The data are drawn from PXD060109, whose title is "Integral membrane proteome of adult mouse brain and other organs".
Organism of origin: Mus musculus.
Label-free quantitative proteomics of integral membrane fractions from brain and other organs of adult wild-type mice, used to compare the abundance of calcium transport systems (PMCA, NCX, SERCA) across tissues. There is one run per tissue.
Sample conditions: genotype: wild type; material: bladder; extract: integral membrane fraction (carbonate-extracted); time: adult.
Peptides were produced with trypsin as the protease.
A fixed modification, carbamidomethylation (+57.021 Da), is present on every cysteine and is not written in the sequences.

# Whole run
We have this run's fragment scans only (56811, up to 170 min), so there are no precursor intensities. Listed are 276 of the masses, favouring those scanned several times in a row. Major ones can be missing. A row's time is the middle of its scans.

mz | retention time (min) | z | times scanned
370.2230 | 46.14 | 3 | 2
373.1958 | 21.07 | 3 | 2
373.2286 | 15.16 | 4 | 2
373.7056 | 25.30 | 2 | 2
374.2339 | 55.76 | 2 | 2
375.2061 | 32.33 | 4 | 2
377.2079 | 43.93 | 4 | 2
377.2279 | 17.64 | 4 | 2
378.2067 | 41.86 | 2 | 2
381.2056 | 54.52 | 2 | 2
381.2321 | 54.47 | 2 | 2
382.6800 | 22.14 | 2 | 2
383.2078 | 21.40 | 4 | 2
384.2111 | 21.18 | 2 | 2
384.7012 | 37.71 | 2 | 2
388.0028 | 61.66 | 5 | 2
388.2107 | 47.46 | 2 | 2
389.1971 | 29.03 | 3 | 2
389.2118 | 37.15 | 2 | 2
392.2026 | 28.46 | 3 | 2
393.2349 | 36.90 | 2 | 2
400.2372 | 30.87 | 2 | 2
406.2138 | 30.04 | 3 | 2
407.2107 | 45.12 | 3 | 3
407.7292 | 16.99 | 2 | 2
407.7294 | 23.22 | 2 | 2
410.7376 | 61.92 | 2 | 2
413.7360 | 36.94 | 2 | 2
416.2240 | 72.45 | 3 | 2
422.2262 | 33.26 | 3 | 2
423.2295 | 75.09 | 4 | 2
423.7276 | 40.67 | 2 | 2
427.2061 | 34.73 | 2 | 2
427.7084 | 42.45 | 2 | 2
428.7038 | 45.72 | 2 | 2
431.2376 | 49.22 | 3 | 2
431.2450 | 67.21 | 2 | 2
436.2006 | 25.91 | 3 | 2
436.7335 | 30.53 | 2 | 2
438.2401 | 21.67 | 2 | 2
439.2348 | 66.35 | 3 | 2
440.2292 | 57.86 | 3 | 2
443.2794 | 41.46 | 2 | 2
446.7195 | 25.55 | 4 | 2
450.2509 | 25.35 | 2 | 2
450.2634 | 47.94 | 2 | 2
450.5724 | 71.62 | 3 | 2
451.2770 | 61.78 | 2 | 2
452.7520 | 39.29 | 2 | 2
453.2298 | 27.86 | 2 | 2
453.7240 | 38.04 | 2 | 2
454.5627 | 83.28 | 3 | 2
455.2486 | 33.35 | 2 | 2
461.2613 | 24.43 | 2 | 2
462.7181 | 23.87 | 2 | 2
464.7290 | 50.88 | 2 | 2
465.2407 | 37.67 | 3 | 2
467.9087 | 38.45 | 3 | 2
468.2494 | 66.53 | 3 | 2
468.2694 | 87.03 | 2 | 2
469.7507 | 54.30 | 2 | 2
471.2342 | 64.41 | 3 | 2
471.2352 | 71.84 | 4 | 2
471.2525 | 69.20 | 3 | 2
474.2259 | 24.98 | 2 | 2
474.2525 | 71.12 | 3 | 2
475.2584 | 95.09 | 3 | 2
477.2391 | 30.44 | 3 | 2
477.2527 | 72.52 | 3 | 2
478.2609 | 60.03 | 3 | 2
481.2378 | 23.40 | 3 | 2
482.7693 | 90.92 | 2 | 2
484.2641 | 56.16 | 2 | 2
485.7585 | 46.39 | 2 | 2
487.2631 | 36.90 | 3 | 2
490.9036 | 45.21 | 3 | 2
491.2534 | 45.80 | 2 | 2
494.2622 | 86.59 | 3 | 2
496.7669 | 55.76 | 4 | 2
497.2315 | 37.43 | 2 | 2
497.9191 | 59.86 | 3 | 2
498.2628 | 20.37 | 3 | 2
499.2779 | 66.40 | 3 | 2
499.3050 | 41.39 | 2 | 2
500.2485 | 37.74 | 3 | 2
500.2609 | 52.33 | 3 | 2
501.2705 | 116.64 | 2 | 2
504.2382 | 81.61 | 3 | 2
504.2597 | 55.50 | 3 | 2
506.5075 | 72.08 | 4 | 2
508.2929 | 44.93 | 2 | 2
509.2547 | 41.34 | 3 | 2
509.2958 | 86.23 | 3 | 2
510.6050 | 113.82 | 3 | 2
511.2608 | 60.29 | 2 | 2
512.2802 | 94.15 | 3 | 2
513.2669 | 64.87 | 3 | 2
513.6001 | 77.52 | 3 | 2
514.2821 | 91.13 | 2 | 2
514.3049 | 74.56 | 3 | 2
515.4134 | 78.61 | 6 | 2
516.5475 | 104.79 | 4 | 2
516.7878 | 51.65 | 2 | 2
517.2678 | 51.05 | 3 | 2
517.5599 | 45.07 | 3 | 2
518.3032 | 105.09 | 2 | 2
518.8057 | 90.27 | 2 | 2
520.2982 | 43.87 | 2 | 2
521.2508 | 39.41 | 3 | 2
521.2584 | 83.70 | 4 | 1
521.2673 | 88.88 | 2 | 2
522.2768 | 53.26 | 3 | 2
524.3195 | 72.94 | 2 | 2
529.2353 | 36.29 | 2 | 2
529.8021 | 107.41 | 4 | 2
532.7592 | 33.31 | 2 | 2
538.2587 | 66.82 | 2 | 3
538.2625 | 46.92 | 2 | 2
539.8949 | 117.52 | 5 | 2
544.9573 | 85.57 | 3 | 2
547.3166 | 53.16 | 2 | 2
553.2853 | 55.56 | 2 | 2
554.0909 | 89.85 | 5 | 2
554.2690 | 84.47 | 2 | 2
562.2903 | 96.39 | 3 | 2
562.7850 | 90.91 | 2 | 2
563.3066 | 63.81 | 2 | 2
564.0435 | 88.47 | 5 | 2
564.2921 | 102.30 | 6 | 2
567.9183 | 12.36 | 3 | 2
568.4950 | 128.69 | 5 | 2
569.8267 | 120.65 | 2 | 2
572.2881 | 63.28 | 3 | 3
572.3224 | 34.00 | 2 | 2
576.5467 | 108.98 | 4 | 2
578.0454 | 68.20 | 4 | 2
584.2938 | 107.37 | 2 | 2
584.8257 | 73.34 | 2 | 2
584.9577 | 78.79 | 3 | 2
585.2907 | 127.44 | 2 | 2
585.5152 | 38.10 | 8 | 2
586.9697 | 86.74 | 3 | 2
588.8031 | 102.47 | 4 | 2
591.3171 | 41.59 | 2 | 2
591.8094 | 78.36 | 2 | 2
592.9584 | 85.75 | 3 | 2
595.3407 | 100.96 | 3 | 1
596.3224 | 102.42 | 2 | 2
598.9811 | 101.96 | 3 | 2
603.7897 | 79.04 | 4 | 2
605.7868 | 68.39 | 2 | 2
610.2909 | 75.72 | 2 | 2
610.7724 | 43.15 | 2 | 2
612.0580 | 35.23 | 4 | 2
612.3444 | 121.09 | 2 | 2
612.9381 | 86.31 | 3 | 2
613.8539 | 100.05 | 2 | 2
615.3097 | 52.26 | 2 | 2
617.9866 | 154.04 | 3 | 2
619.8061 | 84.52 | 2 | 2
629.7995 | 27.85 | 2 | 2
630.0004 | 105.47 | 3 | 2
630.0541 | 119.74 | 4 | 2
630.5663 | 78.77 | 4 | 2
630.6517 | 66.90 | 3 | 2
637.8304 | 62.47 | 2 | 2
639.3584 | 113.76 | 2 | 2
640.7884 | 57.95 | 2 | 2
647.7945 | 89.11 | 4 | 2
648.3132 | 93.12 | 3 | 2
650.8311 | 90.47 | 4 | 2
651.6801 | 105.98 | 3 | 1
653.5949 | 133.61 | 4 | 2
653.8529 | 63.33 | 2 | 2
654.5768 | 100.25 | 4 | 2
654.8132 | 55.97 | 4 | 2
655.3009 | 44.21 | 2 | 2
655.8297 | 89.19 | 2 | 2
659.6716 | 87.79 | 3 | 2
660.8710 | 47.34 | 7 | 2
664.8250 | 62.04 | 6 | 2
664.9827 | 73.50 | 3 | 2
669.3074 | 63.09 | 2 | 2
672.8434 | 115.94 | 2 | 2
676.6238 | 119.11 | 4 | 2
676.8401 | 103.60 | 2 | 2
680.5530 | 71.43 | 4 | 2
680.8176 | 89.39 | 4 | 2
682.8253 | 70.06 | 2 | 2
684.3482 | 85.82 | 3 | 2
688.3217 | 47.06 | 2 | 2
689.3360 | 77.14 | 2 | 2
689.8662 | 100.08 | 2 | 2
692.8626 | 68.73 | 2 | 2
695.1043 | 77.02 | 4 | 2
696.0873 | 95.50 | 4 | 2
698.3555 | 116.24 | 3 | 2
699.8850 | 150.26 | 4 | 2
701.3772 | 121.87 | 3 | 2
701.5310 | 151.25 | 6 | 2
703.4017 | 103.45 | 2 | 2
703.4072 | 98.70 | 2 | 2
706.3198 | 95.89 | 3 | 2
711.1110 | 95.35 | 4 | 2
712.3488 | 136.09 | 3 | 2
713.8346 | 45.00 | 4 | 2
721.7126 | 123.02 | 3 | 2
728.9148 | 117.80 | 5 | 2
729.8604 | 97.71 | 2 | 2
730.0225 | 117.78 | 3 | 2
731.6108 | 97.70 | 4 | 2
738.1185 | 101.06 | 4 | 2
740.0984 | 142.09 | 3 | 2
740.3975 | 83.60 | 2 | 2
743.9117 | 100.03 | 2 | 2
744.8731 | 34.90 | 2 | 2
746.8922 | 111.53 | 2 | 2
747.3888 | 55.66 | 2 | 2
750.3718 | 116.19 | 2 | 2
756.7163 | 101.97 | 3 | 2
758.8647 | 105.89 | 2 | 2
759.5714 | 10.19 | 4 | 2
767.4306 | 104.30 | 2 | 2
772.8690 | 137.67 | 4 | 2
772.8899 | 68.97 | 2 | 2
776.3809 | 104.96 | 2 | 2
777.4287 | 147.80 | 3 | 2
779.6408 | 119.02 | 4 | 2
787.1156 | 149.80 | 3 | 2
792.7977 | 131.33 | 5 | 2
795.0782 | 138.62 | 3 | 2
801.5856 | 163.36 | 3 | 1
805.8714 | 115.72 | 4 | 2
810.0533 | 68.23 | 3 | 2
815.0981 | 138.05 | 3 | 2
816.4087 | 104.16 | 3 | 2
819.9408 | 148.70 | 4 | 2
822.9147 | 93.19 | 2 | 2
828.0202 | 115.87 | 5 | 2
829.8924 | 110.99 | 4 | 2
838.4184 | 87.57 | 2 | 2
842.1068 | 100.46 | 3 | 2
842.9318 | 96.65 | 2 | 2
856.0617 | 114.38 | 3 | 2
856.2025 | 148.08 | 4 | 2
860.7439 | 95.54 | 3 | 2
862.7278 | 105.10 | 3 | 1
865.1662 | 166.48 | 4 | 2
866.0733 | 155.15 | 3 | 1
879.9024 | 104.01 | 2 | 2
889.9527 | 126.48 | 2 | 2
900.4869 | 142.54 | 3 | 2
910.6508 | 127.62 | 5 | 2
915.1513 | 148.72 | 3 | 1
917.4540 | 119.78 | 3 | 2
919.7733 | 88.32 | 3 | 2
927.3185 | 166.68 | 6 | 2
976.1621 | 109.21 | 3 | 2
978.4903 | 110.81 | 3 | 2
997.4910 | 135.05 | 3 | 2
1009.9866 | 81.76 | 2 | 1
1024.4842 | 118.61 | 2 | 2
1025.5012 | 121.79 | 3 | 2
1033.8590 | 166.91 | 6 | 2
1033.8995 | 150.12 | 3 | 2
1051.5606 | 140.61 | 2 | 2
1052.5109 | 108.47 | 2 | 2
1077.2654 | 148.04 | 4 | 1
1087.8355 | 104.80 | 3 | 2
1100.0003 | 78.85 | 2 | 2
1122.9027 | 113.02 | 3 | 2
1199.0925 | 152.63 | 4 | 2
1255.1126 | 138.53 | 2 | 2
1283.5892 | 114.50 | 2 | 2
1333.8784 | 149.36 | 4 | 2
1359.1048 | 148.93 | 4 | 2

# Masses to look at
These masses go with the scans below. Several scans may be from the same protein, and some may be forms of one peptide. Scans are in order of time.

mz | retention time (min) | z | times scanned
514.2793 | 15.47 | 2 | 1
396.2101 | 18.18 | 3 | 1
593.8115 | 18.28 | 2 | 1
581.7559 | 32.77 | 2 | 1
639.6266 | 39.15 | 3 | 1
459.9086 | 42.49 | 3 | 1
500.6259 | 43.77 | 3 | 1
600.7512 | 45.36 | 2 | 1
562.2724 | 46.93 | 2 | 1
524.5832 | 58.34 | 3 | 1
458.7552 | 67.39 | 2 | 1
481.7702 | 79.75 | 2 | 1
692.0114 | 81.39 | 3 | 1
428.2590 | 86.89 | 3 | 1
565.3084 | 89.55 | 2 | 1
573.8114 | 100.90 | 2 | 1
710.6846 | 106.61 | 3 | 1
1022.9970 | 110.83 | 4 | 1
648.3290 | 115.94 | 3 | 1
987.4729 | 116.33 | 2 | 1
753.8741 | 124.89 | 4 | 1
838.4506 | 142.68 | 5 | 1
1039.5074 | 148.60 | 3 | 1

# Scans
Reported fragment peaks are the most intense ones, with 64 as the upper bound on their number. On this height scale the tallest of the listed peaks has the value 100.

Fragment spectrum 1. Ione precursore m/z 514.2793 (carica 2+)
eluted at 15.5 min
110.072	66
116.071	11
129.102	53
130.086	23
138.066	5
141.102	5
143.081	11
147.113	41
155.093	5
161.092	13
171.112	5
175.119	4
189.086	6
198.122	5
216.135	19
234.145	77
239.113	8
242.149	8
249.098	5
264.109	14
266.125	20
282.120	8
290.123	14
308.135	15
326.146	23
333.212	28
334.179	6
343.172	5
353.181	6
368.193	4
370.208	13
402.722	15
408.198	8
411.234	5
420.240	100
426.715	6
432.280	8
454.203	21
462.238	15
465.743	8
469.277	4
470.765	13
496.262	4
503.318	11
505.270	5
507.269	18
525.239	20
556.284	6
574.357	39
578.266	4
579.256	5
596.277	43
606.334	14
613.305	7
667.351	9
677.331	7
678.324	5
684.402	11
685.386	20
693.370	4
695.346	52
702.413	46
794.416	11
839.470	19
What each peak is:
* 147.11 = y1 +K
* 234.15 = y2 +S
* 333.21 = y3 +V
* 432.28 = y4 +V
* 503.32 = y5 +A
* 574.36 = y6 +A
* 702.41 = y7 +Q
* 839.47 = y8 +H
* 420.24 = y8^2
* 470.77 = y9^2 +T
* 189.09 = b2 +ST
* 326.15 = b3 +H
* 454.20 = b4 +Q
* 525.24 = b5 +A
* 596.28 = b6 +A
* 695.35 = b7 +V
* 794.42 = b8 +V
* 129.10 = y1-H2O
* 130.09 = y1-NH3
* 216.14 = y2-H2O
* 684.40 = y7-H2O
* 685.39 = y7-NH3
* 411.23 = y8-H2O^2
* 308.14 = b3-H2O
* 578.27 = b6-H2O
* 579.26 = b6-NH3
* 677.33 = b7-H2O
* 678.32 = b7-NH3
* 161.09 = a2
* 667.35 = a7
* 505.27 = precursor-H2O^2
* 143.08 = int. AA
* 171.11 = int. AV
* 239.11 = int. TH
* 242.15 = int. AAV
* 266.13 = int. HQ
* 370.21 = int. QAAV
* 408.20 = int. HQAA
* 110.07 = Imm-H
Leading candidate: STHQAAVVSK 99%
Protein: Caldesmon 1 (Cald1, E9QA15)

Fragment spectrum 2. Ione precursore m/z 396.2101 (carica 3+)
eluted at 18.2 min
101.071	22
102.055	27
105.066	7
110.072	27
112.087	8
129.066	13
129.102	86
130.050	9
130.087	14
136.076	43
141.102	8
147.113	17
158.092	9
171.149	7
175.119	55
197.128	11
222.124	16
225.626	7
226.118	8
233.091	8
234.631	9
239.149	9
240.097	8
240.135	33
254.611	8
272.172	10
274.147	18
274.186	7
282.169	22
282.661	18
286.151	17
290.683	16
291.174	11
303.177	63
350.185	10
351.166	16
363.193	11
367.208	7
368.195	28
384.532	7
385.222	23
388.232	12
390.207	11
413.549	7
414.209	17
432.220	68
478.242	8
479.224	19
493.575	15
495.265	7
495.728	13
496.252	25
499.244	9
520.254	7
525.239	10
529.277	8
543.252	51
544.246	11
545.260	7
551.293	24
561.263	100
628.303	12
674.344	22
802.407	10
What each peak is:
* 175.12 = y1 +R
* 303.18 = y2 +Q
* 432.22 = y3 +E
* 561.26 = y4 +E
* 674.34 = y5 +L
* 802.41 = y6 +Q
* 385.22 = b3 +QKQ
* 158.09 = y1-NH3
* 286.15 = y2-NH3
* 414.21 = y3-H2O
* 543.25 = y4-H2O
* 239.15 = b2-H2O
* 240.14 = b2-NH3
* 367.21 = b3-H2O
* 368.20 = b3-NH3
* 495.27 = b4-H2O
* 496.25 = b4-NH3
* 101.07 = a1
* 390.21 = precursor-H2O^3
* 102.06 = Imm-E
* 112.09 = Imm-R-NH3
Leading candidate: QKQQLEEQR 99%
Protein: Caldesmon 1 (Cald1, E9QA15)

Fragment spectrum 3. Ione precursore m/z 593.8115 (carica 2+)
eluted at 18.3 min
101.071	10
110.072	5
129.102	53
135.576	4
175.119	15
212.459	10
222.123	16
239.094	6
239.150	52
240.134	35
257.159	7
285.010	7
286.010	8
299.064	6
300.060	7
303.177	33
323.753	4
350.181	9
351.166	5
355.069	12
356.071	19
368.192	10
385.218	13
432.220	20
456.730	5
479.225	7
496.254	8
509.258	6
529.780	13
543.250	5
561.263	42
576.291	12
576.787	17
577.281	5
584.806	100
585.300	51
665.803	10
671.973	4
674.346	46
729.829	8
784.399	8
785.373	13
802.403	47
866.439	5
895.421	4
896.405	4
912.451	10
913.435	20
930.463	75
Same neutral mass as scan 2, at another charge and at about the same time. Recurring here: that scan's b3, y1, y2, y3, y4, y5 and y6.
What each peak is:
* 175.12 = y1 +R
* 303.18 = y2 +Q
* 432.22 = y3 +E
* 561.26 = y4 +E
* 674.35 = y5 +L
* 802.40 = y6 +Q
* 930.46 = y7 +Q
* 529.78 = y8^2 +K
* 257.16 = b2 +QK
* 385.22 = b3 +Q
* 543.25 = y4-H2O
* 784.40 = y6-H2O
* 785.37 = y6-NH3
* 912.45 = y7-H2O
* 913.44 = y7-NH3
* 456.73 = y7-H2O^2
* 239.15 = b2-H2O
* 240.13 = b2-NH3
* 368.19 = b3-NH3
* 496.25 = b4-NH3
* 866.44 = b7-H2O
* 101.07 = a1
* 584.81 = precursor-H2O^2
* 585.30 = precursor-NH3^2
Leading candidate: QKQQLEEQR 99%
Protein: Caldesmon 1 (Cald1, E9QA15)

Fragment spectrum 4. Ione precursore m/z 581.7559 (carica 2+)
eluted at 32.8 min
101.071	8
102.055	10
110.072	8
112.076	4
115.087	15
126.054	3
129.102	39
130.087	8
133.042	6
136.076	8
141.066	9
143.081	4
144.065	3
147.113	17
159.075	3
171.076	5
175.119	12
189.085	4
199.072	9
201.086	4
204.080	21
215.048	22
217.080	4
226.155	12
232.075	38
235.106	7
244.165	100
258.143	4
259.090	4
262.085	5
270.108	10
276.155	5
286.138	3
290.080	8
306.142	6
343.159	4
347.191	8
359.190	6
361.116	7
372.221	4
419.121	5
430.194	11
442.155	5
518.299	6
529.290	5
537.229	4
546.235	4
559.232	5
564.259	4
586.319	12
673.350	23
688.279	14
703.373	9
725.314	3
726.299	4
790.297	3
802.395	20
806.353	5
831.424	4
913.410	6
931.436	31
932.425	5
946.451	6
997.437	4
What each peak is:
* 147.11 = y1 +K
* 244.17 = y2 +P
* 359.19 = y3 +D
* 586.32 = y6 +GGL
* 673.35 = y7 +S
* 802.40 = y8 +E
* 931.44 = y9 +E
* 546.24 = y10^2 +C
* 232.08 = b2 +AC
* 361.12 = b3 +E
* 129.10 = y1-H2O
* 130.09 = y1-NH3
* 226.16 = y2-H2O
* 537.23 = y10-H2O^2
* 204.08 = a2
* 189.09 = int. ES-CO
* 199.07 = int. ES-H2O
* 217.08 = int. ES
* 259.09 = int. EE
* 262.09 = int. CE-CO
* 286.14 = int. GLD
* 290.08 = int. CE
* 343.16 = int. GGLD
* 419.12 = int. CEE
* 102.06 = Imm-E
* 133.04 = Imm-C(cam)
Leading candidate: ACEESGGLDPK 99%
Protein: Sodium channel protein type 7 subunit alpha (Scn7a, B1AYL1)

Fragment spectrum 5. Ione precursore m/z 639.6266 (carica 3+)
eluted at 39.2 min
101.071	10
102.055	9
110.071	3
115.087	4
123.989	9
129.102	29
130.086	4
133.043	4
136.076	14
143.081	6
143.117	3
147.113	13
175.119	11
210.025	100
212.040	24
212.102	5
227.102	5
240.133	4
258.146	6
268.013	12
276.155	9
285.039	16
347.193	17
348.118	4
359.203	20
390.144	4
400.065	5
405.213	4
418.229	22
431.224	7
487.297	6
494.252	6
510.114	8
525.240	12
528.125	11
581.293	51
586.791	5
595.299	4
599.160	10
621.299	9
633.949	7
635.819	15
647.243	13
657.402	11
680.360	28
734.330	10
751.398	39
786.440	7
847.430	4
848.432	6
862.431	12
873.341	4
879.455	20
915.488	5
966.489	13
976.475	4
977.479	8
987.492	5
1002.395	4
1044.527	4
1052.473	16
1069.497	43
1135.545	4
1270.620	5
What each peak is:
* 175.12 = y1 +R
* 359.20 = y3 +PS
* 487.30 = y4 +K
* 657.40 = y6 +GL
* 786.44 = y7 +E
* 915.49 = y8 +E
* 1044.53 = y9 +E
* 1270.62 = y11 +PE
* 635.82 = y11^2
* 647.24 = b5
* 873.34 = b7 +PE
* 1002.40 = b8 +E
* 633.95 = precursor-NH3^3
* 102.06 = Imm-E
* 133.04 = Imm-C(cam)
Leading candidate: KCNEDPEEEEGLKPSR 90%
Protein: Sodium channel protein type 7 subunit alpha (Scn7a, B1AYL1)

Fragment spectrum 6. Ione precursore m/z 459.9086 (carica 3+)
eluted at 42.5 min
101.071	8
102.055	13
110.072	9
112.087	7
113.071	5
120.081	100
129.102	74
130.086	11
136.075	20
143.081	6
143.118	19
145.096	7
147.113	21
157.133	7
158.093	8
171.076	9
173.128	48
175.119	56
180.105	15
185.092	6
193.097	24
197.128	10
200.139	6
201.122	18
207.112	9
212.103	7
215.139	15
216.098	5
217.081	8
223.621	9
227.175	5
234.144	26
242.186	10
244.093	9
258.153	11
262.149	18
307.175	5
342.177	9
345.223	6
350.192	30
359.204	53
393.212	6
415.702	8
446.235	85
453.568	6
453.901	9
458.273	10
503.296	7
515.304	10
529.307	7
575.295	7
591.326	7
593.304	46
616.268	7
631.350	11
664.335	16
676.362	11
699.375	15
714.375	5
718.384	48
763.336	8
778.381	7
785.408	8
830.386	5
What each peak is:
* 175.12 = y1 +R
* 262.15 = y2 +S
* 359.20 = y3 +P
* 180.11 = y3^2
* 446.24 = y4 +S
* 223.62 = y4^2
* 593.30 = y5 +F
* 664.34 = y6 +A
* 778.38 = y7 +N
* 242.19 = b2 +LK
* 714.38 = b6
* 785.41 = b7 +A
* 393.21 = b7^2
* 158.09 = y1-NH3
* 342.18 = y3-NH3
* 575.30 = y5-H2O
* 453.90 = precursor-H2O^3
* 185.09 = int. SP
* 216.10 = int. EN-CO
* 244.09 = int. EN
* 101.07 = Imm-Q
* 102.06 = Imm-E
* 112.09 = Imm-R-NH3
* 120.08 = Imm-F
Leading candidate: LKQTENAFSPSR 98%
Protein: a variant or close relative of Caldesmon 1 (Cald1, E9QA15)

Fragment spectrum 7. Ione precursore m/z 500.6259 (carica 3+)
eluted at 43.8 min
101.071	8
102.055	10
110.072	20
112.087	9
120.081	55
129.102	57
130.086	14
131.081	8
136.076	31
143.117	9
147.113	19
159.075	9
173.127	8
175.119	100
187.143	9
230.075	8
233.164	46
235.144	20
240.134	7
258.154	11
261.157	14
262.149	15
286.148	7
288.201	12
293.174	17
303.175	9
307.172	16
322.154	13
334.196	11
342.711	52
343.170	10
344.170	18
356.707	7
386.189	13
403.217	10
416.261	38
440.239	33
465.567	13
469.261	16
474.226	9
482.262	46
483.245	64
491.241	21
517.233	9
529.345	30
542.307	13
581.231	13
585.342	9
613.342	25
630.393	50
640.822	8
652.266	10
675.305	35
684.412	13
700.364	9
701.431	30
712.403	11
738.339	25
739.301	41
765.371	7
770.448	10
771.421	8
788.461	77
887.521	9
What each peak is:
* 175.12 = y1 +R
* 303.18 = y2 +Q
* 416.26 = y3 +I
* 529.35 = y4 +I
* 630.39 = y5 +T
* 701.43 = y6 +A
* 788.46 = y7 +S
* 887.52 = y8 +V
* 542.31 = b4
* 613.34 = b5 +A
* 307.17 = b5^2
* 712.40 = b6 +V
* 356.71 = b6^2
* 286.15 = y2-NH3
* 684.41 = y6-NH3
* 770.45 = y7-H2O
* 585.34 = a5
* 101.07 = Imm-Q
* 102.06 = Imm-E
* 112.09 = Imm-R-NH3
Leading candidate: RKQEAVSATIIQR 99%
Protein: Sodium channel protein type 7 subunit alpha (Scn7a, B1AYL1)

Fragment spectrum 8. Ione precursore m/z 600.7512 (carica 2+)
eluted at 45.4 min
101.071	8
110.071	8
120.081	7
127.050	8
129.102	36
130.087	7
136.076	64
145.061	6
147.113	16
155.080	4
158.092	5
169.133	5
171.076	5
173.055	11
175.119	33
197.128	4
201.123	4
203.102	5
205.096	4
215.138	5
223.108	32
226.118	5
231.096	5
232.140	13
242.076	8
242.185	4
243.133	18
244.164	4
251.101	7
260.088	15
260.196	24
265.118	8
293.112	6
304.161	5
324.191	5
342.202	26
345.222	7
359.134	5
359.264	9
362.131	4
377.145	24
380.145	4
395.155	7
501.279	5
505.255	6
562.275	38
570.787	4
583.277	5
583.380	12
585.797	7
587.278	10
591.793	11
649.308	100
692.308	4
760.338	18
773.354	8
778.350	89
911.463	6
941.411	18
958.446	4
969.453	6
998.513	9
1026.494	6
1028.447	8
What each peak is:
* 175.12 = y1 +R
* 232.14 = y2 +G
* 345.22 = y3 +L
* 505.26 = y4 +C
* 562.28 = y5 +G
* 649.31 = y6 +S
* 778.35 = y7 +E
* 941.41 = y8 +Y
* 1028.45 = y9 +S
* 173.06 = b2 +GD
* 260.09 = b3 +S
* 158.09 = y1-NH3
* 760.34 = y7-H2O
* 242.08 = b3-H2O
* 145.06 = a2
* 223.11 = int. SY-CO
* 251.10 = int. SY
* 265.12 = int. YE-CO
* 293.11 = int. YE
* 380.15 = int. SYE
* 136.08 = Imm-Y
Leading candidate: GDSYESGCLGR 99%
Protein: Transmembrane protein 50B (Tmem50b, Q9D1X9)

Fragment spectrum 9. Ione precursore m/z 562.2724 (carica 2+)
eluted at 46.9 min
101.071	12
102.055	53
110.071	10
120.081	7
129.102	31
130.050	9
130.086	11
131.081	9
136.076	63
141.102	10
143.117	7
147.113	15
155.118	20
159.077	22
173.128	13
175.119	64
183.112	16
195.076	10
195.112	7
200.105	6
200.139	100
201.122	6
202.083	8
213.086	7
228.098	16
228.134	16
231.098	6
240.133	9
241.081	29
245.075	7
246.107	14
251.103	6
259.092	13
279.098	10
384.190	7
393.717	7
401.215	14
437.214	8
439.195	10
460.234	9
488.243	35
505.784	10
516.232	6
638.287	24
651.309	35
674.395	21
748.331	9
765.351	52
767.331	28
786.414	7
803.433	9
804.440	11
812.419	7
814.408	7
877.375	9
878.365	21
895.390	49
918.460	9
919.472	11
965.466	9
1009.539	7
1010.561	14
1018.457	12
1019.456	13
What each peak is:
* 175.12 = y1 +R
* 401.22 = y3 +PE
* 488.24 = y4 +S
* 651.31 = y5 +Y
* 765.35 = y6 +N
* 965.47 = y8 +SL
* 159.08 = b2 +TG
* 246.11 = b3 +S
* 384.19 = y3-NH3
* 748.33 = y6-NH3
* 228.10 = b3-H2O
* 131.08 = a2
* 102.06 = Imm-E
* 136.08 = Imm-Y
Leading candidate: TGSLNYSPER 99%
Protein: Sodium channel protein type 7 subunit alpha (Scn7a, B1AYL1)
Apparently also in the isolation window: NIQESNFDR/2 at m/z 561.76, with b2 228.13, y3 437.21, y5 638.29, y6 767.33, y7 895.39

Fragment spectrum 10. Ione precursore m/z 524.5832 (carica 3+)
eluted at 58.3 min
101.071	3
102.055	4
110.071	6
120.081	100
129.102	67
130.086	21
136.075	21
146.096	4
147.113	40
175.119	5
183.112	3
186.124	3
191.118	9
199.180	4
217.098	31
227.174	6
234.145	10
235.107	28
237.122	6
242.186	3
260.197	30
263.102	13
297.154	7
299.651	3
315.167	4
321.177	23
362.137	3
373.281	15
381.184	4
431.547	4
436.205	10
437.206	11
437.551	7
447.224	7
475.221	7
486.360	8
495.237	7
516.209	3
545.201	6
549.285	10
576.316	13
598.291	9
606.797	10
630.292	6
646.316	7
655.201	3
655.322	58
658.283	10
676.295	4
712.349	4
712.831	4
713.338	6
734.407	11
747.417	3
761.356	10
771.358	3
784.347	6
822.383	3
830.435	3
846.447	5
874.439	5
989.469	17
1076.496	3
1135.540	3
What each peak is:
* 147.11 = y1 +K
* 234.15 = y2 +S
* 321.18 = y3 +S
* 436.21 = y4 +D
* 549.29 = y5 +I
* 712.35 = y6 +Y
* 606.80 = y10^2
* 655.32 = y11^2 +P
* 712.83 = y12^2 +D
* 263.10 = b2 +FD
* 129.10 = y1-H2O
* 130.09 = y1-NH3
* 598.29 = y10-NH3^2
* 646.32 = y11-H2O^2
* 235.11 = a2
* 761.36 = int. PDRTQY
* 101.07 = Imm-Q
* 120.08 = Imm-F
* 136.08 = Imm-Y
* 713.34 = y12^2 M+1
Leading candidate: FDPDRTQYIDSSK 99%
Protein: Sodium channel protein type 7 subunit alpha (Scn7a, B1AYL1)

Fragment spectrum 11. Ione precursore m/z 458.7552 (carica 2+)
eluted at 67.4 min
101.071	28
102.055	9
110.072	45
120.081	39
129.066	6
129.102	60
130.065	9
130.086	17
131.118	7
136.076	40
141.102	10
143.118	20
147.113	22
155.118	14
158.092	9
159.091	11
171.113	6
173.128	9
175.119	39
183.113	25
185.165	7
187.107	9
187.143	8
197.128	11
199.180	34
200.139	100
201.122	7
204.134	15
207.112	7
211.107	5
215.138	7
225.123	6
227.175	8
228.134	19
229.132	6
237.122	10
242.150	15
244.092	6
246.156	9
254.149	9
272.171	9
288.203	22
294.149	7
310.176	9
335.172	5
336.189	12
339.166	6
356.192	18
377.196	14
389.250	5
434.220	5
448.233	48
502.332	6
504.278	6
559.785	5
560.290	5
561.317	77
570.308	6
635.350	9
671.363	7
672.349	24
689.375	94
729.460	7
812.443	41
What each peak is:
* 175.12 = y1 +R
* 246.16 = y2 +A
* 377.20 = y3 +M
* 448.23 = y4 +A
* 561.32 = y5 +L
* 689.38 = y6 +Q
* 228.13 = b2 +NL
* 356.19 = b3 +Q
* 158.09 = y1-NH3
* 229.13 = y2-NH3
* 672.35 = y6-NH3
* 211.11 = b2-NH3
* 339.17 = b3-NH3
* 200.14 = a2
* 242.15 = int. LQ
* 101.07 = Imm-Q
Leading candidate: NLQLAMAR 99%
Protein: Sodium channel protein type 7 subunit alpha (Scn7a, B1AYL1)

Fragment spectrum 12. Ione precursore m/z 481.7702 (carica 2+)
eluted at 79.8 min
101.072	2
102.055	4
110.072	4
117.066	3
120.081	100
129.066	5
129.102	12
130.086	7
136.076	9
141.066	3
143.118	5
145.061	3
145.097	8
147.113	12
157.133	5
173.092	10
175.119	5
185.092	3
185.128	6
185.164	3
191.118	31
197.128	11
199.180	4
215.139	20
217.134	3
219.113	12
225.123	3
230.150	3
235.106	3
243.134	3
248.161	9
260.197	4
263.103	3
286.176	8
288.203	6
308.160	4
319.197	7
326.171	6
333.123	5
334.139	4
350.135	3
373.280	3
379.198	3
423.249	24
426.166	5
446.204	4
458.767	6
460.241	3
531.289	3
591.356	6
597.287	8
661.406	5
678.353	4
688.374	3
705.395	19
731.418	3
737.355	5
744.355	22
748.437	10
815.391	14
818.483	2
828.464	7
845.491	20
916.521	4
What each peak is:
* 147.11 = y1 +K
* 260.20 = y2 +L
* 373.28 = y3 +L
* 591.36 = y5 +SM
* 705.40 = y6 +N
* 818.48 = y7 +I
* 145.06 = b2 +SG
* 129.10 = y1-H2O
* 130.09 = y1-NH3
* 688.37 = y6-NH3
* 117.07 = a2
* 230.15 = a3
Leading candidate: SGINSMLLK 90%
Protein: Sodium channel protein type 7 subunit alpha (Scn7a, B1AYL1)

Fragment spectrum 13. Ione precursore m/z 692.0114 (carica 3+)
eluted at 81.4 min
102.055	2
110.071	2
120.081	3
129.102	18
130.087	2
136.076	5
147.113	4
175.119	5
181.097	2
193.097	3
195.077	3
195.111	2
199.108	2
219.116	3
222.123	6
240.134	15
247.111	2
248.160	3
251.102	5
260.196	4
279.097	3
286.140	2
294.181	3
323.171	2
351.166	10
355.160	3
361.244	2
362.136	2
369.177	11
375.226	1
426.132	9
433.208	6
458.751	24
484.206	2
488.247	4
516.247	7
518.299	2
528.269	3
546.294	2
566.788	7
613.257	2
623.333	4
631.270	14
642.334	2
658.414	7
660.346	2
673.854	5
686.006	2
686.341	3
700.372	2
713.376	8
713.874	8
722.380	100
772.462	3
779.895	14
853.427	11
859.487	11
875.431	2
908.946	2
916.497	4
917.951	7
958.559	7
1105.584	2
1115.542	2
What each peak is:
* 175.12 = y1 +R
* 916.50 = y9
* 458.75 = y9^2
* 566.79 = y11^2 +TD
* 623.33 = y12^2 +I
* 673.85 = y13^2 +T
* 722.38 = y14^2 +P
* 779.90 = y15^2 +D
* 853.43 = y16^2 +F
* 917.95 = y17^2 +E
* 240.13 = b2 +[Gln->pyro-Glu]-QK
* 369.18 = b3 +E
* 516.25 = b4 +F
* 631.27 = b5 +D
* 642.33 = y6-NH3
* 1115.54 = y11-NH3
* 713.38 = y14-H2O^2
* 713.87 = y14-NH3^2
* 908.95 = y17-H2O^2
* 222.12 = b2-H2O
* 351.17 = b3-H2O
* 613.26 = b5-H2O
* 488.25 = a4
* 686.01 = precursor-H2O^3
* 686.34 = precursor-NH3^3
* 181.10 = int. PT-H2O
* 199.11 = int. PT
* 528.27 = int. PTITD
* 102.06 = Imm-E
* 120.08 = Imm-F
Leading candidate: [Gln->pyro-Glu]-QKEFDPTITDGSLSGPSRR 99%
Protein: Caldesmon 1 (Cald1, E9QA15)

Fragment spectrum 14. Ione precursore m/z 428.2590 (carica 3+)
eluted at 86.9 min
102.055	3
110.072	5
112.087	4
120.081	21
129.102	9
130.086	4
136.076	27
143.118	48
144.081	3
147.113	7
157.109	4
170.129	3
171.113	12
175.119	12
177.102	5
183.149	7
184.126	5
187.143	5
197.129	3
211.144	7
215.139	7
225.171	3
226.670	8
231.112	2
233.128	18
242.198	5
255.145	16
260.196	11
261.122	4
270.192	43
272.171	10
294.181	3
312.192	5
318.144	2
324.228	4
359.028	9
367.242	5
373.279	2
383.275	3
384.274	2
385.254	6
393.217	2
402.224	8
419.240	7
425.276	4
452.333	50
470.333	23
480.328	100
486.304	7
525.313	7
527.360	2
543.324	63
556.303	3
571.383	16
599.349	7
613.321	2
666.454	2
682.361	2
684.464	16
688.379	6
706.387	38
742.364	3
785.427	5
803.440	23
What each peak is:
* 175.12 = y1 +R
* 272.17 = y2 +P
* 385.25 = y3 +L
* 486.30 = y4 +T
* 543.32 = y5 +G
* 706.39 = y6 +Y
* 803.44 = y7 +P
* 402.22 = y7^2
* 270.19 = b2 +RL
* 367.24 = b3 +P
* 184.13 = b3^2
* 480.33 = b4 +I
* 157.11 = y1-H2O
* 255.15 = y2-NH3
* 525.31 = y5-H2O
* 688.38 = y6-H2O
* 785.43 = y7-H2O
* 393.22 = y7-H2O^2
* 242.20 = a2
* 452.33 = a4
* 183.15 = int. LP-CO
* 187.14 = int. TL-CO
* 197.13 = int. TL-H2O
* 211.14 = int. LP
* 215.14 = int. TL
* 233.13 = int. PY-CO
* 261.12 = int. PY
* 294.18 = int. TLP-H2O
* 312.19 = int. TLP
* 318.14 = int. PYG
* 324.23 = int. LPI
* 112.09 = Imm-R-NH3
* 136.08 = Imm-Y
Leading candidate: RLPIPYGTLPR 99%
Protein: Sodium channel protein type 7 subunit alpha (Scn7a, B1AYL1)
Apparently also in the isolation window: GLITPIIK/2 at m/z 427.79, with y1 147.11, b2 171.11, y2 260.20, y3 373.28, y4 470.33, y5 571.38, y6 684.46

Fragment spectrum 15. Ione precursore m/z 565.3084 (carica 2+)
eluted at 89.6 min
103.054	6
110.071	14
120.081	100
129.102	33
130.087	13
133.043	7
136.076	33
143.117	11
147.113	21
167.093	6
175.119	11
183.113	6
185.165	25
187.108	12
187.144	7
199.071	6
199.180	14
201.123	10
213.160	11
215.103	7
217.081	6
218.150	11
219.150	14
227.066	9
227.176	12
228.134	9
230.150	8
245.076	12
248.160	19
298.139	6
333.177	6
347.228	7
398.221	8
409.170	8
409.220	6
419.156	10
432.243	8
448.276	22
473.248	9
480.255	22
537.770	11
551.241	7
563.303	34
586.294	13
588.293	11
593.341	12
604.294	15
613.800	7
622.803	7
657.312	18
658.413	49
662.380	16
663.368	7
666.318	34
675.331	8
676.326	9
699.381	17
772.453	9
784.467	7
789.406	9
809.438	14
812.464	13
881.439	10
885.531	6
What each peak is:
* 147.11 = y1 +K
* 347.23 = y3 +SI
* 448.28 = y4 +T
* 658.41 = y6 +PL
* 772.45 = y7 +N
* 885.53 = y8 +L
* 245.08 = b2 +ED
* 129.10 = y1-H2O
* 130.09 = y1-NH3
* 227.07 = b2-H2O
* 551.24 = b5-H2O
* 217.08 = a2
Leading candidate: EDLNPLTSIK 99%
Protein: Sodium channel protein type 7 subunit alpha (Scn7a, B1AYL1)

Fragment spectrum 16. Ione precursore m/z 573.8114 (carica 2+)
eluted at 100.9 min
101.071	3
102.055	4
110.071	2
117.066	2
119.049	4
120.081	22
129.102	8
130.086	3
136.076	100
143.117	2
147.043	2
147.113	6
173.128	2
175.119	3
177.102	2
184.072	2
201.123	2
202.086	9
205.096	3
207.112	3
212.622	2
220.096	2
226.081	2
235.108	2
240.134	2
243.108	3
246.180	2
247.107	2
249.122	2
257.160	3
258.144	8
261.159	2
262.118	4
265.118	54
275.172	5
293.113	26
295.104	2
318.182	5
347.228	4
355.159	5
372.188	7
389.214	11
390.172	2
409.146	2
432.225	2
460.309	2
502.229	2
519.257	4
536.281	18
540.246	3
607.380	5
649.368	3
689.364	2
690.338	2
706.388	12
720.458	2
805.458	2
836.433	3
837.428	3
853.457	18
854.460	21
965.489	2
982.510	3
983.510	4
What each peak is:
* 147.11 = y1 +K
* 246.18 = y2 +V
* 347.23 = y3 +T
* 460.31 = y4 +I
* 607.38 = y5 +F
* 720.46 = y6 +I
* 226.08 = b3 +[Gln->pyro-Glu]-QGG
* 540.25 = b6 +SNI
* 129.10 = y1-H2O
* 130.09 = y1-NH3
* 295.10 = b4-H2O
* 409.15 = b5-H2O
* 982.51 = b10-H2O
* 101.07 = Imm-Q
* 120.08 = Imm-F
* 983.51 = b10-H2O M+1
Leading candidate: [Gln->pyro-Glu]-QGGSNIFITVK 90%
Protein: Sodium channel protein type 7 subunit alpha (Scn7a, B1AYL1)
Apparently also in the isolation window: YEFGIFNQK/2 at m/z 573.29, with y2 275.17, b2 293.11, y3 389.21, y4 536.28, y5 649.37, y6 706.39, y7 853.46

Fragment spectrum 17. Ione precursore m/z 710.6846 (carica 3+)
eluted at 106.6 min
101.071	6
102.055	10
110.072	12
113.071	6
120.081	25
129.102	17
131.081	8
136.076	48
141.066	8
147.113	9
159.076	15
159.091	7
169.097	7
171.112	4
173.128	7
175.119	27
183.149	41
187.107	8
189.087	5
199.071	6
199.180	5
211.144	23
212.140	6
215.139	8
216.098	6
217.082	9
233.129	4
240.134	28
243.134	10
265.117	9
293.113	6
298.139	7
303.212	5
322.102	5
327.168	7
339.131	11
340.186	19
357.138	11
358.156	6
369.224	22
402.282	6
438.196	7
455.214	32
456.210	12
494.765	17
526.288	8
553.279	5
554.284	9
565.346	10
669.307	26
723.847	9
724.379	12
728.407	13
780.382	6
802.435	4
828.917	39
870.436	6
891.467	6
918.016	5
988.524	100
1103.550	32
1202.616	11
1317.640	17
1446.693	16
What each peak is:
* 175.12 = y1 +R
* 303.21 = y2 +K
* 402.28 = y3 +V
* 565.35 = y4 +Y
* 728.41 = y5 +Y
* 891.47 = y6 +Y
* 988.52 = y7 +P
* 494.77 = y7^2
* 1103.55 = y8 +D
* 1202.62 = y9 +V
* 1317.64 = y10 +D
* 1446.69 = y11 +E
* 723.85 = y11^2
* 780.38 = y12^2 +L
* 828.92 = y13^2 +P
* 159.08 = b2 +GT
* 141.07 = b2-H2O
* 240.13 = b3-H2O
* 327.17 = b4-H2O
* 456.21 = b5-H2O
* 131.08 = a2
* 169.10 = int. VS-H2O
* 183.15 = int. PL-CO
* 187.11 = int. VS
* 189.09 = int. SE-CO
* 199.07 = int. SE-H2O
* 211.14 = int. PL
* 215.14 = int. LE-CO
* 217.08 = int. SE
* 243.13 = int. LE
* 340.19 = int. EPL
* 455.21 = int. PLED
* 554.28 = int. PLEDV
* 669.31 = int. PLEDVD
* 102.06 = Imm-E
* 136.08 = Imm-Y
Leading candidate: GTVSEPLEDVDPYYYVKR 99%
Protein: Sodium channel protein type 7 subunit alpha (Scn7a, B1AYL1)

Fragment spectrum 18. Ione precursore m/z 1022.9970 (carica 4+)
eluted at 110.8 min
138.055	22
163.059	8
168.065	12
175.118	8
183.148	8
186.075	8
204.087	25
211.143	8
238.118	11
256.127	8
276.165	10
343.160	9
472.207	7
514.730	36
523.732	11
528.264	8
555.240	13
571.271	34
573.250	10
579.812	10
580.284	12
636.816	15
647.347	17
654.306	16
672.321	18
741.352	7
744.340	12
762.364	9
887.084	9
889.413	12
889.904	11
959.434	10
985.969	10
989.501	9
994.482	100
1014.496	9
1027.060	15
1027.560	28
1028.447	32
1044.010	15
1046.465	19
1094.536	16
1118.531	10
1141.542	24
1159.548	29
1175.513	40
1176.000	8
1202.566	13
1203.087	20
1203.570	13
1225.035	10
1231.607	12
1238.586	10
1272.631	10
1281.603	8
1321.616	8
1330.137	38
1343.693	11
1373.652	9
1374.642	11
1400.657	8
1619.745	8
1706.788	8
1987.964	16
What each peak is:
* 175.12 = y1 +R
* 276.17 = y2 +T
* 647.35 = y5 +NKE
* 762.36 = y6 +D
* 989.50 = y8 +NL
* 1118.53 = y9 +E
* 1231.61 = y10 +I
* 1619.75 = y14
* 1706.79 = y15 +S
* 889.41 = y16^2 +A
* 1987.96 = y18 +PI
* 994.48 = y18^2
* 1044.01 = y19^2 +V
* 1094.54 = y20^2 +T
* 1202.57 = y22^2 +SE
* 1281.60 = y24^2 +SA
* 1330.14 = y25^2 +P
* 887.08 = y25^3
* 1373.65 = y26^2 +S
* 528.26 = b5
* 744.34 = b7 +SE
* 959.43 = b9 +SQ
* 1046.47 = b10 +S
* 1159.55 = b11 +L
* 1272.63 = b12 +I
* 1343.69 = b13 +A
* 985.97 = y18-NH3^2
* 1321.62 = y25-NH3^2
* 1400.66 = y27-NH3^2
* 1028.45 = b10-H2O
* 1141.54 = b11-H2O
* 183.15 = int. PI-CO
* 211.14 = int. PI
* 238.12 = int. ASP-H2O
* 256.13 = int. ASP
* 343.16 = int. NLD
* 472.21 = int. DIEN
* 573.25 = int. PSASET
Leading candidate: TPVTESESQSLIASPSASETVPIASGESDIENLDNKETR 98%
Protein: Sodium channel protein type 7 subunit alpha (Scn7a, B1AYL1)

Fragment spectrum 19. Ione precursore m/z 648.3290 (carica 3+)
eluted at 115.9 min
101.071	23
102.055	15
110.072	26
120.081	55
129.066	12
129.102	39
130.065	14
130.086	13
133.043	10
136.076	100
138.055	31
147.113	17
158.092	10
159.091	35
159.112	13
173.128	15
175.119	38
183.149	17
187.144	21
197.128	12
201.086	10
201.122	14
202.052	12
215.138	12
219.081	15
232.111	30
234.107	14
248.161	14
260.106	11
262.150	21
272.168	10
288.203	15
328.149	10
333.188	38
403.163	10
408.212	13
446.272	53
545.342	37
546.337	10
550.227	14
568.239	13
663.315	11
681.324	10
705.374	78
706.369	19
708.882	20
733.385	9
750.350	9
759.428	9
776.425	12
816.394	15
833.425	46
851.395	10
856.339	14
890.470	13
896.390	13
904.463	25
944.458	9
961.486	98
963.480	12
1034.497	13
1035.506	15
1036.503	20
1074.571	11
What each peak is:
* 175.12 = y1 +R
* 262.15 = y2 +S
* 333.19 = y3 +A
* 446.27 = y4 +I
* 545.34 = y5 +V
* 705.37 = y6 +C
* 833.43 = y7 +Q
* 904.46 = y8 +A
* 961.49 = y9 +G
* 1074.57 = y10 +L
* 219.08 = b2 +AM[Oxidation]
* 568.24 = b5 +TTF
* 681.32 = b6 +L
* 158.09 = y1-NH3
* 816.39 = y7-NH3
* 408.21 = y7-H2O^2
* 944.46 = y9-NH3
* 403.16 = b4-H2O
* 550.23 = b5-H2O
* 663.32 = b6-H2O
* 750.35 = b7-H2O
* 851.40 = b8-H2O
* 129.07 = int. GA
* 173.13 = int. LS-CO
* 187.14 = int. TL-CO
* 197.13 = int. TL-H2O
* 201.12 = int. LS
* 215.14 = int. TL
* 232.11 = int. CV-CO
* 260.11 = int. CV
* 101.07 = Imm-Q
* 120.08 = Imm-F
* 133.04 = Imm-C(cam)
Leading candidate: AM[Oxidation]TTFLSTLGAQCVIASR 99%
Protein: 2,4-dienoyl-CoA reductase [(3E)-enoyl-CoA-producing], mitochondrial (Decr1, Q9CQ62)

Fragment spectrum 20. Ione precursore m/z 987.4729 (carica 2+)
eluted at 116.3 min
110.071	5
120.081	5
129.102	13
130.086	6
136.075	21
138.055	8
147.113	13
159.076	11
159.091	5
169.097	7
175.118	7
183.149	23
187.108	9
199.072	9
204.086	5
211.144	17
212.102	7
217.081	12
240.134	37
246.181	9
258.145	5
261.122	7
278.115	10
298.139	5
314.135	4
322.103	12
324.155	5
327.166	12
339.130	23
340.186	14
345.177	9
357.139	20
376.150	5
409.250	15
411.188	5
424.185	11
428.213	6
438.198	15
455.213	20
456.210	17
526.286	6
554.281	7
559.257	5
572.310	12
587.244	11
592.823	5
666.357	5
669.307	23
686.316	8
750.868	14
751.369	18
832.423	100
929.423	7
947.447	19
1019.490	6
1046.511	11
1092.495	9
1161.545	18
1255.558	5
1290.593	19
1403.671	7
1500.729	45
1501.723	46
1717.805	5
Relative to scan 17, this peptide measures about 156.10 Da lighter. The peaks in common include scan 17's b2. Shifted by that mass: scan 17's y2 to 147.11 (y1 here), y3 to 246.18 (y2 here), y4 to 409.25 (y3 here), y5 to 572.31 (y4 here), y7 to 832.42 (y6 here).
What each peak is:
* 147.11 = y1 +K
* 246.18 = y2 +V
* 409.25 = y3 +Y
* 572.31 = y4 +Y
* 832.42 = y6 +PY
* 947.45 = y7 +D
* 1046.51 = y8 +V
* 1161.55 = y9 +D
* 1290.59 = y10 +E
* 1403.67 = y11 +L
* 1500.73 = y12 +P
* 750.87 = y12^2
* 159.08 = b2 +GT
* 258.15 = b3 +V
* 345.18 = b4 +S
* 129.10 = y1-H2O
* 130.09 = y1-NH3
* 240.13 = b3-H2O
* 327.17 = b4-H2O
* 456.21 = b5-H2O
* 169.10 = int. VS-H2O
* 183.15 = int. PL-CO
* 187.11 = int. VS
* 199.07 = int. SE-H2O
* 211.14 = int. PL
* 217.08 = int. SE
* 261.12 = int. PY
* 314.14 = int. SEP
* 340.19 = int. EPL
* 376.15 = int. DPY
* 424.19 = int. PYY
* 455.21 = int. PLED
* 554.28 = int. PLEDV
* 669.31 = int. PLEDVD
* 686.32 = int. PYYYV
* 136.08 = Imm-Y
* 751.37 = y12^2 M+1
* 1501.72 = y12 M+1
Leading candidate: GTVSEPLEDVDPYYYVK 99%
Protein: Sodium channel protein type 7 subunit alpha (Scn7a, B1AYL1)

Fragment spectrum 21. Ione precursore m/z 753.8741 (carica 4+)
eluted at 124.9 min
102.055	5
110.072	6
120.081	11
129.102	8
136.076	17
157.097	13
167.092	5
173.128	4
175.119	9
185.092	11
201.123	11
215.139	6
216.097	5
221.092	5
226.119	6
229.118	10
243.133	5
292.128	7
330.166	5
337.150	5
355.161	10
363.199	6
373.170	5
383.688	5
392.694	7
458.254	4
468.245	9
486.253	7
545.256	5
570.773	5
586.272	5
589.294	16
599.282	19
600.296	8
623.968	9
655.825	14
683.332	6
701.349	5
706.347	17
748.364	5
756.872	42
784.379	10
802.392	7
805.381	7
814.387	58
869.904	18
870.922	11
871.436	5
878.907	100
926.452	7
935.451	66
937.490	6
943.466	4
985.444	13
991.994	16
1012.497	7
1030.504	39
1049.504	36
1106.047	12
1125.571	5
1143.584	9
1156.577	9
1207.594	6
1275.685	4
What each peak is:
* 175.12 = y1 +R
* 363.20 = y3 +TS
* 589.29 = y5 +PE
* 570.77 = y9^2
* 599.28 = y10^2 +G
* 655.83 = y11^2 +L
* 706.35 = y12^2 +T
* 756.87 = y13^2 +T
* 814.39 = y14^2 +D
* 878.91 = y15^2 +E
* 586.27 = y15^3
* 935.45 = y16^2 +L
* 623.97 = y16^3
* 991.99 = y17^2 +I
* 1049.50 = y18^2 +D
* 1106.05 = y19^2 +L
* 1156.58 = y20^2 +T
* 943.47 = y25^3
* 185.09 = b2 +SP
* 373.17 = b4 +TS
* 486.25 = b5 +I
* 600.30 = b6 +N
* 701.35 = b7 +T
* 802.39 = b8 +T
* 1030.50 = b10 +LD
* 1143.58 = b11 +I
* 748.36 = y13-NH3^2
* 805.38 = y14-H2O^2
* 869.90 = y15-H2O^2
* 926.45 = y16-H2O^2
* 355.16 = b4-H2O
* 468.25 = b5-H2O
* 683.33 = b7-H2O
* 784.38 = b8-H2O
* 1012.50 = b10-H2O
* 1125.57 = b11-H2O
* 157.10 = a2
* 173.13 = int. SI-CO
* 201.12 = int. SI
* 215.14 = int. TL
* 216.10 = int. NT
* 229.12 = int. LD
* 243.13 = int. LE
* 330.17 = int. TLD
* 102.06 = Imm-E
* 110.07 = Imm-H
Leading candidate: SPTSINTTLDILEDTTLGHREEPETSR 95%
Protein: Sodium channel protein type 7 subunit alpha (Scn7a, B1AYL1)

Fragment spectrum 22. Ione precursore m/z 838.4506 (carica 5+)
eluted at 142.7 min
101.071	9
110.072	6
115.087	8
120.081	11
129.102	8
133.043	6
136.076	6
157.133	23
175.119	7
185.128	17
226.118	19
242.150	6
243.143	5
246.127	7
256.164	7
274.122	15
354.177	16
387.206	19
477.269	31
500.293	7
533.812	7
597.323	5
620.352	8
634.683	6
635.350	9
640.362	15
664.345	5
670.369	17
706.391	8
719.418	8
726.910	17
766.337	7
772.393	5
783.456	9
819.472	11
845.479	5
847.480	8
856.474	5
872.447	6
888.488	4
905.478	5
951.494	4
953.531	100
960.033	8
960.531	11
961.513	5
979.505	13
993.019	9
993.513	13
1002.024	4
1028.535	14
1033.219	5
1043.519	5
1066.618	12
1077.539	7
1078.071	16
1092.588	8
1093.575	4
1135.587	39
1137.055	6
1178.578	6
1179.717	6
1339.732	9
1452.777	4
What each peak is:
* 175.12 = y1 +R
* 620.35 = y5
* 719.42 = y6 +V
* 856.47 = y7 +H
* 953.53 = y8 +P
* 477.27 = y8^2
* 1066.62 = y9 +I
* 533.81 = y9^2
* 1339.73 = y11 +CL
* 670.37 = y11^2
* 726.91 = y12^2 +L
* 783.46 = y13^2 +L
* 847.48 = y14^2 +Q
* 960.03 = y16^2 +PQ
* 640.36 = y16^3
* 185.13 = b2 +AL
* 256.16 = b3 +A
* 635.35 = b6 +LEH
* 706.39 = b7 +A
* 819.47 = b8 +L
* 979.51 = b9 +C
* 1092.59 = b10 +L
* 597.32 = b11^2 +T
* 872.45 = b17^2
* 993.02 = b19^2 +LQ
* 1028.54 = b20^2 +A
* 1078.07 = b21^2 +V
* 1135.59 = b22^2 +D
* 157.13 = a2
* 226.12 = int. PQ
* 242.15 = int. LQ
* 246.13 = int. LC-CO
* 274.12 = int. LC
* 354.18 = int. PQQ
* 387.21 = int. LCL
* 500.29 = int. LLCL
* 101.07 = Imm-Q
* 110.07 = Imm-H
* 120.08 = Imm-F
* 133.04 = Imm-C(cam)
* 960.53 = y16^2 M+1
* 993.51 = b19^2 M+1
Leading candidate: ALALEHALCLTGDGLAHLQAVDPQQLLCLIPHVQVFAR 99%
Protein: Endoplasmic reticulum transmembrane helix translocase (Atp13a1, Q9EPE9)

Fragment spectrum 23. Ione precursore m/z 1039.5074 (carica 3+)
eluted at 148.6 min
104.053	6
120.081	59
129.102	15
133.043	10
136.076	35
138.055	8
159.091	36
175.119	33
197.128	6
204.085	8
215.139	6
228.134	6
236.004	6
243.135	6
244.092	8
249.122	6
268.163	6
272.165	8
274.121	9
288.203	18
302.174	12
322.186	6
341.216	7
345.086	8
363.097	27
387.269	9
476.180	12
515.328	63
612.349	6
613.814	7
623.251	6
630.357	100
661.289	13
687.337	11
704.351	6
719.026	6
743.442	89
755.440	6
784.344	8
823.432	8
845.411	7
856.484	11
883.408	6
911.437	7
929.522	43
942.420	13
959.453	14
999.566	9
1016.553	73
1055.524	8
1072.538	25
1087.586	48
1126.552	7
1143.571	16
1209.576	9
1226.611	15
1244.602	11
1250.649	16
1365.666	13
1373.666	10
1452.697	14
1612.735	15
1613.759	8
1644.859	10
What each peak is:
* 175.12 = y1 +R
* 288.20 = y2 +I
* 387.27 = y3 +V
* 515.33 = y5 +GA
* 630.36 = y6 +N[Deamidated]
* 743.44 = y7 +I
* 929.52 = y8 +W
* 1016.55 = y9 +S
* 1087.59 = y10 +A
* 1250.65 = y11 +Y
* 1365.67 = y12 +D
* 1452.70 = y13 +S
* 1612.74 = y14 +C
* 272.17 = b3 +LGT
* 661.29 = b6 +MEE
* 845.41 = b8 +LA
* 959.45 = b9 +N
* 1072.54 = b10 +L
* 1143.57 = b11 +A
* 1244.60 = b12 +T
* 942.42 = b9-NH3
* 1055.52 = b10-NH3
* 1126.55 = b11-NH3
* 1226.61 = b12-H2O
* 1373.67 = b13-H2O
* 215.14 = int. EL-CO
* 228.13 = int. NL
* 243.14 = int. EL
* 244.09 = int. N[Deamidated]GA
* 249.12 = int. TF
* 274.12 = int. LC
* 341.22 = int. GAVI
* 345.09 = int. CSD-H2O
* 363.10 = int. CSD
* 476.18 = int. LCSD
* 104.05 = Imm-M
* 120.08 = Imm-F
* 133.04 = Imm-C(cam)
* 136.08 = Imm-Y
* 159.09 = Imm-W
Leading candidate: LGTMEELANLATFLCSDYASWIN[Deamidated]GAVIR 99%
Protein: 2,4-dienoyl-CoA reductase [(3E)-enoyl-CoA-producing], mitochondrial (Decr1, Q9CQ62)

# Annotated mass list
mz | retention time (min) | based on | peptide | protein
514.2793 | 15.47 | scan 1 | STHQAAVVSK | Cald1
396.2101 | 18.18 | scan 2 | QKQQLEEQR | Cald1
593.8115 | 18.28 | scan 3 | QKQQLEEQR | Cald1
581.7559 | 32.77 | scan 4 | ACEESGGLDPK | Scn7a
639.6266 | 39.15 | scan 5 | KCNEDPEEEEGLKPSR | Scn7a
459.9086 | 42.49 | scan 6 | LKQTENAFSPSR | a variant or close relative of Cald1
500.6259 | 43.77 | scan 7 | RKQEAVSATIIQR | Scn7a
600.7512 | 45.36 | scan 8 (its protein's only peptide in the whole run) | GDSYESGCLGR | Tmem50b (rests on one peptide)
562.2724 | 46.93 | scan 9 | TGSLNYSPER | Scn7a
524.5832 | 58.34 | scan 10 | FDPDRTQYIDSSK | Scn7a
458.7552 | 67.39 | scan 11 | NLQLAMAR | Scn7a
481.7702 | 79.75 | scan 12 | SGINSMLLK | Scn7a
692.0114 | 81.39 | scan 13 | [Gln->pyro-Glu]-QKEFDPTITDGSLSGPSRR | Cald1
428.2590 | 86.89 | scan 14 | RLPIPYGTLPR | Scn7a
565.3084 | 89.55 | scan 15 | EDLNPLTSIK | Scn7a
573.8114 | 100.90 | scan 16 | [Gln->pyro-Glu]-QGGSNIFITVK | Scn7a
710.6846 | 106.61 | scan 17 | GTVSEPLEDVDPYYYVKR | Scn7a
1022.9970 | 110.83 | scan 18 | TPVTESESQSLIASPSASETVPIASGESDIENLDNKETR | Scn7a
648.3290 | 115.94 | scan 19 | AM[Oxidation]TTFLSTLGAQCVIASR | Decr1
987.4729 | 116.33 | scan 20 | GTVSEPLEDVDPYYYVK | Scn7a
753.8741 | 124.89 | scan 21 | SPTSINTTLDILEDTTLGHREEPETSR | Scn7a
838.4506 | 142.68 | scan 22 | ALALEHALCLTGDGLAHLQAVDPQQLLCLIPHVQVFAR | Atp13a1
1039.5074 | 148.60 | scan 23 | LGTMEELANLATFLCSDYASWIN[Deamidated]GAVIR | Decr1

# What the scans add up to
- Scans 1, 2, 3, 6 and 13: 4 peptides of Caldesmon 1 (Cald1, E9QA15) or of its close relatives.
- Scans 4, 5, 7, 9, 10, 11, 12, 14, 15, 16, 17, 18, 20 and 21: 14 peptides of Sodium channel protein type 7 subunit alpha (Scn7a, B1AYL1). These scans cover residues 28-43, 50-78, 284-293, 405-415, 443-469, 746-753, 756-764, 816-854, 1021-1030, 1203-1213, 1525-1537 and 1622-1634 of its 1681 residues.
- Scans 19 and 23: 2 peptides of 2,4-dienoyl-CoA reductase [(3E)-enoyl-CoA-producing], mitochondrial (Decr1, Q9CQ62). These scans cover residues 74-91 and 271-298 of its 335 residues.